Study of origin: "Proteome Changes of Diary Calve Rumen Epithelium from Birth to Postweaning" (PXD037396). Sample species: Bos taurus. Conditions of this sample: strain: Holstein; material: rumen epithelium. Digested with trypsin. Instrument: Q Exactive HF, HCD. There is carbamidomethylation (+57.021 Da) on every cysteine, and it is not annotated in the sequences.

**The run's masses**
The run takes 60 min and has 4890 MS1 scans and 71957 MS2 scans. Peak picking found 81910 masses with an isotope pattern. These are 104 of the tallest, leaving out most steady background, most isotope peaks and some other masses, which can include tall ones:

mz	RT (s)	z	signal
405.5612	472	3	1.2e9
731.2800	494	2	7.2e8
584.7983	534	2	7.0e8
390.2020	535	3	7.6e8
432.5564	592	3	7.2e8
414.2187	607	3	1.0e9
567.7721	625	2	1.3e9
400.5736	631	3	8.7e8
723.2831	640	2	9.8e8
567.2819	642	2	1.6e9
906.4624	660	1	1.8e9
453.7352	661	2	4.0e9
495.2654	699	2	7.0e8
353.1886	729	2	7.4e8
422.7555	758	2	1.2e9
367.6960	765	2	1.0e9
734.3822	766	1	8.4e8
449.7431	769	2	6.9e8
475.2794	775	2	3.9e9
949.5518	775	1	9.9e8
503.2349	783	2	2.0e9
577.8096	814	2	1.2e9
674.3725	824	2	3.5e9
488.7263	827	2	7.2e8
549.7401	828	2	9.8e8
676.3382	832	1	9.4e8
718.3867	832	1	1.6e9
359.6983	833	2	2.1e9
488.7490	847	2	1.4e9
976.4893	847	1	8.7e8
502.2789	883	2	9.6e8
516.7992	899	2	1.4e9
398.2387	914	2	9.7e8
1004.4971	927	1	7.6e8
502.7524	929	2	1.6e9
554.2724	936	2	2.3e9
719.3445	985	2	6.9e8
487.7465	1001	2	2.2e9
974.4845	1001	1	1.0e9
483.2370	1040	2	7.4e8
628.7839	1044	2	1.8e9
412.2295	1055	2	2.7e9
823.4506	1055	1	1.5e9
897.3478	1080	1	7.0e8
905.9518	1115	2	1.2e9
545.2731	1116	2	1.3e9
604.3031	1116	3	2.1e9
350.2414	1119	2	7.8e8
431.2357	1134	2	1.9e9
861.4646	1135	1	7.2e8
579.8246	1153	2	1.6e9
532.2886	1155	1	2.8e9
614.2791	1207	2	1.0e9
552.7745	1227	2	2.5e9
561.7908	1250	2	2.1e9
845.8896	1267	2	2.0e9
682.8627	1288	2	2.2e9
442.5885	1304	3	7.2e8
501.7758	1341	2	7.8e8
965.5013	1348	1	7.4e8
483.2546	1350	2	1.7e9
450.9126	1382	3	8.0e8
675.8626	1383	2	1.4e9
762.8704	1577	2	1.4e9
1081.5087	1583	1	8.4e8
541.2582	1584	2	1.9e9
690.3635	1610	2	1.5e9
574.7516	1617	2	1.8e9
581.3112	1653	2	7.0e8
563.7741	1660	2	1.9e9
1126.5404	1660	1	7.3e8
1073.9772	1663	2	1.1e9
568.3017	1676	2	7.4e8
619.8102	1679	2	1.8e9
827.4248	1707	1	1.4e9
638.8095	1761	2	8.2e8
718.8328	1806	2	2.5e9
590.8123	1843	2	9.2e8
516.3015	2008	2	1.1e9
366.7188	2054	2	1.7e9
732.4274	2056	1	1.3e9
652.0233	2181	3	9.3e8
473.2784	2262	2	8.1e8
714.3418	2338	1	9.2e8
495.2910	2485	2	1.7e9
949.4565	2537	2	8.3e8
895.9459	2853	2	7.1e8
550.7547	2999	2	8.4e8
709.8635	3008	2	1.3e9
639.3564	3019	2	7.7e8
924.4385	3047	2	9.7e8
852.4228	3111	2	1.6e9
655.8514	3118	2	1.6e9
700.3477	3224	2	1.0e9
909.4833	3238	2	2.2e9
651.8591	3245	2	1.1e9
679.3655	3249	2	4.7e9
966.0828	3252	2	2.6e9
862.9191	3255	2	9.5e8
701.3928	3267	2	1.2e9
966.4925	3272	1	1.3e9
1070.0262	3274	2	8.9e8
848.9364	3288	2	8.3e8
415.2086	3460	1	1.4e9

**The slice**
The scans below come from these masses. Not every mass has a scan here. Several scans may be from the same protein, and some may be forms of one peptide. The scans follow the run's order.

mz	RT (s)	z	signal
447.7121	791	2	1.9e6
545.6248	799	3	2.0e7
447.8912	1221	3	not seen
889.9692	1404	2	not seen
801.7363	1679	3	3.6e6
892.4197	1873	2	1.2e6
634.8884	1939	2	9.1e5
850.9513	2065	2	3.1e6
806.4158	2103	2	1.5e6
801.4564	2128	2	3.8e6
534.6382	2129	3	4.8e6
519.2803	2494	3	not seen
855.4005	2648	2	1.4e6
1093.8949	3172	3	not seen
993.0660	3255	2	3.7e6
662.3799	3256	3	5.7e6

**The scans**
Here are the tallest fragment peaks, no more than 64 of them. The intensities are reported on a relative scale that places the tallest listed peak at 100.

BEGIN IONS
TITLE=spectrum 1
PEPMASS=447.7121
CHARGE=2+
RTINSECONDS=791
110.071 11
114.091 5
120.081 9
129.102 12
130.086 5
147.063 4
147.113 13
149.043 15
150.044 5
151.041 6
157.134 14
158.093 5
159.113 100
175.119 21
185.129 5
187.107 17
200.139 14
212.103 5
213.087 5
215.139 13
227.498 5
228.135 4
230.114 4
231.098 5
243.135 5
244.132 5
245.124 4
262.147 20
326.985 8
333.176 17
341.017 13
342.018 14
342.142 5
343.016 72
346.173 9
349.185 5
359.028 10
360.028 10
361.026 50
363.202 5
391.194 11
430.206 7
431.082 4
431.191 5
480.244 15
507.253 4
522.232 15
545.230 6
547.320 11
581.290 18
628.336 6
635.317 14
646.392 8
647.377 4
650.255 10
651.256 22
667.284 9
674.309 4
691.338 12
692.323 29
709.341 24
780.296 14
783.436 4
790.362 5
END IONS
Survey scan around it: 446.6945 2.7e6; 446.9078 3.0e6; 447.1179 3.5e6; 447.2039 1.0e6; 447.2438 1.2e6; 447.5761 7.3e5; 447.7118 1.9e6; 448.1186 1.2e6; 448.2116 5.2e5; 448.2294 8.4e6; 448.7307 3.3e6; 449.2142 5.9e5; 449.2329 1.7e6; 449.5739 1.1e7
Matched peaks: 147.11: y1 +K, 349.19: y3 +AM, 507.25: y5 +AS, 667.28: y6 +C, 228.14: b2 +NL, 129.10: y1-H2O, 130.09: y1-NH3, 245.12: y5-H2O²⁺, 650.26: y6-NH3, 200.14: a2
Best hit: NLCASAMK (very likely)
From: ATP-dependent RNA helicase (DDX31, A0AAA9RRF7)

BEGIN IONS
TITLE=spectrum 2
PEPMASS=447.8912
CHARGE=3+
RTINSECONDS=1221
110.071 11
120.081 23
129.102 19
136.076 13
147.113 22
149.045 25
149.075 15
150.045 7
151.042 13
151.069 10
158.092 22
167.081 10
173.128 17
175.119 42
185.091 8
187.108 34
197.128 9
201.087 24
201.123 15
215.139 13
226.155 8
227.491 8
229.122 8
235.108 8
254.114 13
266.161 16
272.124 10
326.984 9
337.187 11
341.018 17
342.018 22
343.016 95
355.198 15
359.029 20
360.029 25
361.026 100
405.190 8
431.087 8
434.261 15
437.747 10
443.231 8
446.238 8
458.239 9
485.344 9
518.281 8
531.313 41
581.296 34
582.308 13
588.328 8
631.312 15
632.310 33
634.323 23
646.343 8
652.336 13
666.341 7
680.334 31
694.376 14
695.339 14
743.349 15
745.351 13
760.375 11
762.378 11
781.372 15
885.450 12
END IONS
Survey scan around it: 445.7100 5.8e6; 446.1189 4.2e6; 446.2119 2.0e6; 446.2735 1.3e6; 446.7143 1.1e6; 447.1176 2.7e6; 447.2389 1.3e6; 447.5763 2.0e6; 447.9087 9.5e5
Matched peaks: 175.12: y1 +R, 588.33: y4 +YIH, 885.45: y7 +PAE, 443.23: y7²⁺, 158.09: a2, 110.07: Imm-H, 136.08: Imm-Y
Best hit: NAPSSPAEYIHR (long shot)
From: ATP-dependent RNA helicase (DDX31, A0AAA9RRF7), if the peptide is right

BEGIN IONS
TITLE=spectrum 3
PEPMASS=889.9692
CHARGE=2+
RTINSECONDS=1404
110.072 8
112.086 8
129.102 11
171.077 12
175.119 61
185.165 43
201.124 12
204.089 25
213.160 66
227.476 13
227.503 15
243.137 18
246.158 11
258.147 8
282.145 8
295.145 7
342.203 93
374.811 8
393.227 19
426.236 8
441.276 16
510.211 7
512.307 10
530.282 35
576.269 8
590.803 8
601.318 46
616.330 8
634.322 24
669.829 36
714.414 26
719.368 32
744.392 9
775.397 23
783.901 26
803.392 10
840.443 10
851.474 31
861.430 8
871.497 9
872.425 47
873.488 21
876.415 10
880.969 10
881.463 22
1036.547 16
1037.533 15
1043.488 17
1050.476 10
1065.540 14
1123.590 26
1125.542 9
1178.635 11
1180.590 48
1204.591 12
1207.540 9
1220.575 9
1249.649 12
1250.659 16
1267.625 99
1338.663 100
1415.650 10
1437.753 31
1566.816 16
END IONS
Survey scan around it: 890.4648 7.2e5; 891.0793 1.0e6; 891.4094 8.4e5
Matched peaks: 175.12: y1 +R, 246.16: y2 +A, 393.23: y3 +F, 530.28: y4 +H, 601.32: y5 +A, 714.41: y6 +I, 851.47: y7 +H, 1036.55: y9 +GQ, 1123.59: y10 +S, 1180.59: y11 +G, 590.80: y11²⁺, 1267.63: y12 +S, 634.32: y12²⁺, 1338.66: y13 +A, 669.83: y13²⁺, 1437.75: y14 +V, 719.37: y14²⁺, 783.90: y15²⁺ +E, 840.44: y16²⁺ +L, 213.16: b2 +VL, 342.20: b3 +E, 441.28: b4 +V, 512.31: b5 +A, 1065.54: b11, 1178.64: b12 +I, 1249.65: b13 +A, 616.33: b13-H2O²⁺, 185.17: a2, 1037.53: a11, 880.97: p-H2O²⁺, 881.46: p-NH3²⁺, 258.15: int VAS, 110.07: Imm-H, 112.09: Imm-R-NH3, 1250.66: b13 isotope
Best hit: VLEVASGSGQHIAHFAR (near certain)
From: Methyltransferase-like 26 (METTL26, Q32KX8)

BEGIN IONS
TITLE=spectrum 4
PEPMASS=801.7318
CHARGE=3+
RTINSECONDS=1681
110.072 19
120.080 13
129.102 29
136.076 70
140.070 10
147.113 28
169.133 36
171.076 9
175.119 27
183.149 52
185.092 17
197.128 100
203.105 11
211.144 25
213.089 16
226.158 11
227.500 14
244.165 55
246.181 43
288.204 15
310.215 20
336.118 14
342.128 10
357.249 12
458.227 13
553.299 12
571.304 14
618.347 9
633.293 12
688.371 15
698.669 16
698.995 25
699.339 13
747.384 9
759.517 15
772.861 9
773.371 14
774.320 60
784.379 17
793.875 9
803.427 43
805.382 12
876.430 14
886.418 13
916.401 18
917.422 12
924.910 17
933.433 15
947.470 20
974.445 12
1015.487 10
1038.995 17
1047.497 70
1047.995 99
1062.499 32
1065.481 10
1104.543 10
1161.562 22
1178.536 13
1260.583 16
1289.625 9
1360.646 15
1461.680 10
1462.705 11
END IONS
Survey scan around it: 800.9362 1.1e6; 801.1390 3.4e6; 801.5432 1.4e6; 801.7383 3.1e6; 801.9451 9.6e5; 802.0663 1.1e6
Matched peaks: 147.11: y1 +K, 246.18: y2 +V, 618.35: y5 +KED, 747.38: y6 +E, 876.43: y7 +E, 947.47: y8 +A, 1062.50: y9 +D, 1161.56: y10 +V, 1289.63: y11 +Q, 1360.65: y12 +A, 1047.50: y18²⁺, 698.67: y18³⁺, 197.13: b2 +VP, 310.22: b3 +I, 129.10: y1-H2O, 1039.00: y18-NH3²⁺, 169.13: a2, 342.13: int PED, 458.23: int AEEK, 136.08: Imm-Y, 1048.00: y18²⁺ isotope
Best hit: VPIPEDKYTAQVDAEEKEDVK (near certain)
From: ATP synthase peripheral stalk subunit d, mitochondrial (ATP5PD, P13620)

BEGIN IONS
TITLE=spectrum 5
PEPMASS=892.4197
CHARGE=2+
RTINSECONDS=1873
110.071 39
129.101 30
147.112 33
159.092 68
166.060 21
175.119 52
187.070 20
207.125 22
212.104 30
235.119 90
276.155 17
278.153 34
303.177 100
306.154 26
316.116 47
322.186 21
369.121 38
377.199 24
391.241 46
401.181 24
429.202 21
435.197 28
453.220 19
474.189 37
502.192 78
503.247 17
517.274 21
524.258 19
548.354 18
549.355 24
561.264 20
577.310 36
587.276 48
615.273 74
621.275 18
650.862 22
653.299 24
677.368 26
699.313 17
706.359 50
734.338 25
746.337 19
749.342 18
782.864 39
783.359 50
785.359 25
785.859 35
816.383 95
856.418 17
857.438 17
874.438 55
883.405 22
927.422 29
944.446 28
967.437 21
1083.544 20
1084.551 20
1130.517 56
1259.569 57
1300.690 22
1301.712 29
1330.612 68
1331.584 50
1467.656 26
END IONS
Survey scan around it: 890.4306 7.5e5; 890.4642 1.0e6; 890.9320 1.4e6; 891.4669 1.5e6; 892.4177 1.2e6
Matched peaks: 175.12: y1 +R, 303.18: y2 +Q, 517.27: y4 +VD, 816.38: y7 +PSD, 944.45: y8 +Q, 1130.52: y9 +W, 1259.57: y10 +E, 1330.61: y11 +A, 1467.66: y12 +H, 734.34: y12²⁺, 782.86: y13²⁺ +P, 453.22: b4, 524.26: b5 +A, 653.30: b6 +E, 967.44: b8 +WQ, 401.18: y3-NH3, 615.27: y5-NH3, 927.42: y8-NH3, 621.28: y10-H2O²⁺, 883.41: p-NH3²⁺, 207.13: int PH-CO, 235.12: int PH, 306.15: int PHA, 435.20: int PHAE, 110.07: Imm-H, 159.09: Imm-W, 783.36: y13²⁺ isotope
Best hit: AFPHAEWQPSDVDQR isolated at M+1 (near certain)
From: Methyltransferase-like 26 (METTL26, Q32KX8)

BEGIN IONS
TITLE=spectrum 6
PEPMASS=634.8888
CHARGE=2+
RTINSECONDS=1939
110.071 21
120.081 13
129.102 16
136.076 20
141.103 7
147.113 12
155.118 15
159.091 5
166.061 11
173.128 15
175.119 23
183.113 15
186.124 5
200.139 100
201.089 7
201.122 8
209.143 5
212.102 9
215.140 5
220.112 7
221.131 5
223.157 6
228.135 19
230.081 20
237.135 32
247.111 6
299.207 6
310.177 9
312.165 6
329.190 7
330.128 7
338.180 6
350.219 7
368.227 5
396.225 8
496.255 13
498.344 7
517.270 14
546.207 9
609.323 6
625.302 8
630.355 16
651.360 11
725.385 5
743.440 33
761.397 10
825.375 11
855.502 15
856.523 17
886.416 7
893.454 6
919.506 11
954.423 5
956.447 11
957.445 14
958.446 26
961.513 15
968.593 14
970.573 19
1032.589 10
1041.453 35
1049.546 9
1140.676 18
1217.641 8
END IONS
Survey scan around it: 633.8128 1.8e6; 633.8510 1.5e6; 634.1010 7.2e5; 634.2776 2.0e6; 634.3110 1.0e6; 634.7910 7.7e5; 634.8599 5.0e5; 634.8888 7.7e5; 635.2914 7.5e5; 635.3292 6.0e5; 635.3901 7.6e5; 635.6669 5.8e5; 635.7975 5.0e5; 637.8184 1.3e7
Matched peaks: 175.12: y1 +R, 329.19: y3 +PG, 517.27: y5 +ST, 630.36: y6 +I, 743.44: y7 +L, 856.52: y8 +I, 970.57: y9 +N, 1140.68: y11 +GI, 186.12: b2 +KG, 299.21: b3 +I, 312.17: y3-NH3, 396.23: b4-NH3
Best hit: KGINILISTPGR (near certain)
From: ATP-dependent RNA helicase (DDX31, A0AAA9RRF7)

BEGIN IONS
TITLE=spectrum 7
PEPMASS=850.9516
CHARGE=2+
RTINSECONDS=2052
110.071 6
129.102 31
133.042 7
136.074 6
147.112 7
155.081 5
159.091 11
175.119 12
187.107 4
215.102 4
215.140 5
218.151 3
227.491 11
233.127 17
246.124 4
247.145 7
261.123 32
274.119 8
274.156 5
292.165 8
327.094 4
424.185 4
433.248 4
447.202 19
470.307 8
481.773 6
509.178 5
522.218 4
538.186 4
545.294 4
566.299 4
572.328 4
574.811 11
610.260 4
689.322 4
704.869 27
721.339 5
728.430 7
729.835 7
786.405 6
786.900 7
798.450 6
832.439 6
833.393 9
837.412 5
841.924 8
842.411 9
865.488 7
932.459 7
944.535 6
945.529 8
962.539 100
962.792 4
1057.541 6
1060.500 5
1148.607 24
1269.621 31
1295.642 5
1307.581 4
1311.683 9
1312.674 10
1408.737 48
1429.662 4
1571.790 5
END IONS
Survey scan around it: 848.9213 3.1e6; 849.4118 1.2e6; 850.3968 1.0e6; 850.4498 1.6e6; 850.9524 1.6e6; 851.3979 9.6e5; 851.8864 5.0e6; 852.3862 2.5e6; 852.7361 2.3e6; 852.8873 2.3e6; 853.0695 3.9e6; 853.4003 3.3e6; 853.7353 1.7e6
Matched peaks: 572.33: y5, 728.43: y6 +R, 865.49: y7 +H, 433.25: y7²⁺, 962.54: y8 +P, 481.77: y8²⁺, 574.81: y9²⁺ +W, 1311.68: y10 +Y, 1408.74: y11 +P, 704.87: y11²⁺, 1571.79: y12 +Y, 786.41: y12²⁺, 292.17: b2 +KY, 215.14: y2-H2O, 944.54: y8-H2O, 566.30: y9-NH3²⁺, 274.16: b2-H2O, 721.34: b5-NH3, 233.13: int YP-CO, 261.12: int YP, 424.19: int YPY, 447.20: int PYW, 837.41: int PYWPHR, 110.07: Imm-H, 136.07: Imm-Y, 159.09: Imm-W, 786.90: y12²⁺ isotope
Best hit: KYPYWPHRPIETL isolated at M+1 (near certain)
From: ATP synthase peripheral stalk subunit d, mitochondrial (ATP5PD, P13620)

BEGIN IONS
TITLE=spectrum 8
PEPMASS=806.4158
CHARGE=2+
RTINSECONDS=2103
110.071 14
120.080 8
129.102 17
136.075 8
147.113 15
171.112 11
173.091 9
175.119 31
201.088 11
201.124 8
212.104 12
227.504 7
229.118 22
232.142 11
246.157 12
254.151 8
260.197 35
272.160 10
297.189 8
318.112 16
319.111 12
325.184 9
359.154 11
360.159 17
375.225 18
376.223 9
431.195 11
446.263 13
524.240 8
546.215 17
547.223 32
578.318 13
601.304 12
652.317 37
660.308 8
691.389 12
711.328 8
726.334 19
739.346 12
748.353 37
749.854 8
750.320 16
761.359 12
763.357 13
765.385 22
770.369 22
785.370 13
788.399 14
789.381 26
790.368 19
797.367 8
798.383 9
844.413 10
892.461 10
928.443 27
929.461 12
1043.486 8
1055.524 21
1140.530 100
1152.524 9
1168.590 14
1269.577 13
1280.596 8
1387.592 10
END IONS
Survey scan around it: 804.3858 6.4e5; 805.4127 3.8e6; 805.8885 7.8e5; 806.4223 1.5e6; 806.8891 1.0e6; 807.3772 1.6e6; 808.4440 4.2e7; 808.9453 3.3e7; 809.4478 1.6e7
Matched peaks: nothing assigned
Best hit: unidentified

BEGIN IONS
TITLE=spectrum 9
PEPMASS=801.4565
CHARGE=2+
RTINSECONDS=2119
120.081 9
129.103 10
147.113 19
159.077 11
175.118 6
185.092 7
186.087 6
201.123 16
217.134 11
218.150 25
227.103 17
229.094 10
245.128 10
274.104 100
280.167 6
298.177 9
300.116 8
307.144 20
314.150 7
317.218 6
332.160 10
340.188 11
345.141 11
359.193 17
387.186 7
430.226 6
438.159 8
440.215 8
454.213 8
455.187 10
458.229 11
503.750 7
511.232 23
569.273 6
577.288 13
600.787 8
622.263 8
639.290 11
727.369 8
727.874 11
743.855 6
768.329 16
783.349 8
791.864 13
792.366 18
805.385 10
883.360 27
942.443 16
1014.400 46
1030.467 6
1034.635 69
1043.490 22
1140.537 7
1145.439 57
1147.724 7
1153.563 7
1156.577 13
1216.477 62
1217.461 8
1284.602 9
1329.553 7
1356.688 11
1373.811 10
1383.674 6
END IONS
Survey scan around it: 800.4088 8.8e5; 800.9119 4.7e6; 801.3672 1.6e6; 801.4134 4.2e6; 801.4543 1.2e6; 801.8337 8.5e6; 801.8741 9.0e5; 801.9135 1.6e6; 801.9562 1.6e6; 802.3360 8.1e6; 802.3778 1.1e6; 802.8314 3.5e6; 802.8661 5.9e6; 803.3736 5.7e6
Matched peaks: 147.11: y1 +K, 1034.64: y9, 1147.72: y10 +I, 1373.81: y12 +PE, 229.09: b2 +NN, 455.19: b4 +PE, 129.10: y1-H2O, 438.16: b4-NH3
Best hit: NNPEIPELPRPVVK (very likely)
From: ATP-dependent RNA helicase (DDX31, A0AAA9RRF7)
Likely interfering peptide: FPSLLTHNENMVAK/2 at m/z 800.91, with 218.15: y2, 245.13: b2, 317.22: y3, 332.16: b3, 805.39: y7, 942.44: y8, 1043.49: y9, 1153.56: b10, 1156.58: y10, 1284.60: b11, 1356.69: y12, 1383.67: b12

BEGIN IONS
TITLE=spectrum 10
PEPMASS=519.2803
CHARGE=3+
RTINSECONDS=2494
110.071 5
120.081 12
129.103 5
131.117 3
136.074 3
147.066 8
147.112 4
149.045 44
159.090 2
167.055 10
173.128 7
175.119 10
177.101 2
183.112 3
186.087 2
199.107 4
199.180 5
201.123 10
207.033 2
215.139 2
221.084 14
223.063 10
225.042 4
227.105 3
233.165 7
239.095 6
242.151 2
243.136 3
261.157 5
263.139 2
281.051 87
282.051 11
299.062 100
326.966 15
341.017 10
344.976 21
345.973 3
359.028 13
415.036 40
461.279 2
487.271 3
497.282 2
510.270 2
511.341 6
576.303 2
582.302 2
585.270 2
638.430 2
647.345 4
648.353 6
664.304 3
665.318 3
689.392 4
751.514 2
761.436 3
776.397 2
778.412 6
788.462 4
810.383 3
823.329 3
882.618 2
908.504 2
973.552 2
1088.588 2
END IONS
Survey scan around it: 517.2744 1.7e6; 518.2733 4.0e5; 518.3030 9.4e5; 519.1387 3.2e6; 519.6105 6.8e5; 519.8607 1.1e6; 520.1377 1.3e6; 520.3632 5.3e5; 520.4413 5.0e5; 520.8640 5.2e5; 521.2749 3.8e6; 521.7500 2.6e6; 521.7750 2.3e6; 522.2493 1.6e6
Matched peaks: 147.11: y1 +K, 261.16: y2 +N, 497.28: y4 +HV, 1088.59: y9, 242.15: b2 +LQ, 648.35: b11²⁺, 129.10: y1-H2O, 110.07: Imm-H, 120.08: Imm-F
Best hit: LQPESPFLFHVNK (toss-up)
From: Nuclear pore complex protein Nup50 (NUP50, A0AAA9TU20), if the peptide is right

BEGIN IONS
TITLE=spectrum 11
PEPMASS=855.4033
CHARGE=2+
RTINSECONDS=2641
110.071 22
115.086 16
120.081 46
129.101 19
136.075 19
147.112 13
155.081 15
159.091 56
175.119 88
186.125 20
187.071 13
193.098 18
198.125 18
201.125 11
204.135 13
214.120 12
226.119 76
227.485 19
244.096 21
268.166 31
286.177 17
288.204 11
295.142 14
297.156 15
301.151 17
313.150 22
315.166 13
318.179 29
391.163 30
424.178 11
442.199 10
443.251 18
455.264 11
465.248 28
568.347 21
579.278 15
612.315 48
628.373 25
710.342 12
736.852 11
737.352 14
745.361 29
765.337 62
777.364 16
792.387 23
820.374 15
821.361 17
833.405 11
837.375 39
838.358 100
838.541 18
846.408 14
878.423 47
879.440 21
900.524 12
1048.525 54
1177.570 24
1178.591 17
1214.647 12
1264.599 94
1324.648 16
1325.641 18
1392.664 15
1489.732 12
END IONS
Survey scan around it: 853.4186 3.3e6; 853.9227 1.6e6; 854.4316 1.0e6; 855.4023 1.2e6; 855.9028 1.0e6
Matched peaks: 175.12: y1 +R, 288.20: y2 +I, 579.28: y4 +CM, 765.34: y6 +GE, 878.42: y7 +L, 1048.53: y9 +GL, 1177.57: y10 +E, 1264.60: y11 +S, 1392.66: y12 +Q, 1489.73: y13 +P, 745.36: y13²⁺, 736.85: y13-NH3²⁺, 193.10: a2, 846.41: p-H2O²⁺, 295.14: int PQS-H2O, 313.15: int PQS, 136.08: Imm-Y, 737.35: y13-NH3²⁺ isotope
Best hit: GYPQSEGLLGECMIR (near certain)
From: Endophilin-A2 (SH3GL1, Q2KJA1)

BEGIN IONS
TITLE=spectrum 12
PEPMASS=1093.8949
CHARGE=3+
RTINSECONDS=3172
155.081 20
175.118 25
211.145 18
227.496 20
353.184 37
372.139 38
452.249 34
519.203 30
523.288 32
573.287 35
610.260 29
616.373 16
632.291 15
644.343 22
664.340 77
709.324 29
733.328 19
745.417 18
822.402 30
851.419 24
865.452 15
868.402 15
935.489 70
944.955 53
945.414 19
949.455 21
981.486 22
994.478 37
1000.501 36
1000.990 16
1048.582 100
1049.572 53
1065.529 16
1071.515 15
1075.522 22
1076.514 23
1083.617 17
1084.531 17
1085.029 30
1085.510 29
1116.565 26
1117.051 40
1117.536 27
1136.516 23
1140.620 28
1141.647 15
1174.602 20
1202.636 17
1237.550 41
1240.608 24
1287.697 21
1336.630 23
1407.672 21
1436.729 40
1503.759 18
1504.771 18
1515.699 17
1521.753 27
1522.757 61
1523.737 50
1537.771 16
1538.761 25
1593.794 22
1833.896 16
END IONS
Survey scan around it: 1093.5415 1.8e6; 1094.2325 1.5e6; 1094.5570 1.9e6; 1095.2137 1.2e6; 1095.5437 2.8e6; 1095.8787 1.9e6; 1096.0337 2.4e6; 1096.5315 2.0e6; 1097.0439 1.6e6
Matched peaks: 616.37: y5, 745.42: y6 +E, 1083.62: y9 +PQI, 1140.62: y10 +G, 1287.70: y11 +F, 644.34: y11²⁺, 1503.76: y13 +TD, 1833.90: y17, 1116.57: y21²⁺, 610.26: b7, 709.32: b8 +V, 822.40: b9 +L, 935.49: b10 +L, 1048.58: b11 +L, 1202.64: b13 +PG, 1504.77: y13 isotope
Best hit: TGGGEHAVLLLPGMLGSGETDFGPQIENLNKK (very likely)
From: Biphenyl hydrolase like (BPHL, F1MFG7)

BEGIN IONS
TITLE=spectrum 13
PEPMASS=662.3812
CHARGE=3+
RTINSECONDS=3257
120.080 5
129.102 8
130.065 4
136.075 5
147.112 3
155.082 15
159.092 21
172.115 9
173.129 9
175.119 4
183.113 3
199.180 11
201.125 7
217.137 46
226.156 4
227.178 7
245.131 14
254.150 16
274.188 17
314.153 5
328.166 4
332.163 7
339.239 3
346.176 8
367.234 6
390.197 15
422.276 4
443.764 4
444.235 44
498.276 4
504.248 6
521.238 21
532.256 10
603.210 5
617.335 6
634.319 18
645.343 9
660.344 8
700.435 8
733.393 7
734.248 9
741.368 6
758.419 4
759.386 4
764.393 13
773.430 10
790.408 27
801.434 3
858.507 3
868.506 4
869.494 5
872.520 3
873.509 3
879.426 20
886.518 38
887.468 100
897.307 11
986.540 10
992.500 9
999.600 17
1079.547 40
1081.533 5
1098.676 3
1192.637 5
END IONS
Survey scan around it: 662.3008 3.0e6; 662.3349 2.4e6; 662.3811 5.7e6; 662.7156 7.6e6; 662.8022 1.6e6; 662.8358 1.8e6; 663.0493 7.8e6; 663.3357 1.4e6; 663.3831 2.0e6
Matched peaks: 147.11: y1 +K, 390.20: y4 +GGE, 521.24: y5 +M, 634.32: y6 +L, 733.39: y7 +V, 790.41: y8 +G, 887.47: y9 +P, 444.24: y9²⁺, 986.54: y10 +V, 227.18: b2 +LL, 700.44: b6, 886.52: b7 +W, 443.76: b7²⁺, 999.60: b8 +I, 1098.68: b9 +V, 129.10: y1-H2O, 758.42: y14-H2O²⁺, 868.51: b7-H2O, 869.49: b7-NH3, 199.18: a2, 155.08: int PG, 217.14: int LM-CO, 226.16: int KP, 245.13: int LM, 254.15: int VPG, 328.17: int PFT-H2O, 339.24: int LKP, 346.18: int PFT, 367.23: int IVPG, 498.28: int PGVLM, 532.26: int PFTW, 645.34: int PFTWI, 120.08: Imm-F, 159.09: Imm-W
Best hit: LLKPFTWIVPGVLMGGEK (near certain)
From: ATP-dependent RNA helicase (DDX31, A0AAA9RRF7)

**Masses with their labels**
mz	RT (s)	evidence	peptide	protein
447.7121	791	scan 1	NLCASAMK	DDX31
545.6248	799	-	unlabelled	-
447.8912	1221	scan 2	NAPSSPAEYIHR (only a guess)	DDX31, if the peptide is right
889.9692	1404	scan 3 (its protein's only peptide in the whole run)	VLEVASGSGQHIAHFAR	METTL26 (rests on one peptide)
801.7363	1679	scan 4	VPIPEDKYTAQVDAEEKEDVK	ATP5PD
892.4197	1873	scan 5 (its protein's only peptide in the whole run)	AFPHAEWQPSDVDQR isolated at M+1	METTL26 (rests on one peptide)
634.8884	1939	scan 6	KGINILISTPGR	DDX31
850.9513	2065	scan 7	KYPYWPHRPIETL isolated at M+1	ATP5PD
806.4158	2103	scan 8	unlabelled	-
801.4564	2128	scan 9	NNPEIPELPRPVVK	DDX31
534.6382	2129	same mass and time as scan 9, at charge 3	NNPEIPELPRPVVK	DDX31
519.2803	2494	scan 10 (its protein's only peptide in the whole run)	LQPESPFLFHVNK (uncertain)	NUP50, if the peptide is right (rests on one peptide)
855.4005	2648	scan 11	GYPQSEGLLGECMIR	SH3GL1
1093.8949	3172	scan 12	TGGGEHAVLLLPGMLGSGETDFGPQIENLNKK	BPHL
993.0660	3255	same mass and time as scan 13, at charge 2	LLKPFTWIVPGVLMGGEK	DDX31
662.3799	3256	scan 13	LLKPFTWIVPGVLMGGEK	DDX31

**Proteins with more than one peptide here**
- Scans 1, 6, 9 and 13: 4 peptides of ATP-dependent RNA helicase (DDX31, A0AAA9RRF7). These scans cover residues 109-122, 230-247, 257-268 and 657-664 of its 736 residues. Scan 2 may belong here too.
- Scans 3 and 5: 2 peptides of Methyltransferase-like 26 (METTL26, Q32KX8). These scans cover residues 31-62 of its 204 residues.
- Scans 4 and 7: 2 peptides of ATP synthase peripheral stalk subunit d, mitochondrial (ATP5PD, P13620). These scans cover residues 79-99 and 149-161 of its 161 residues.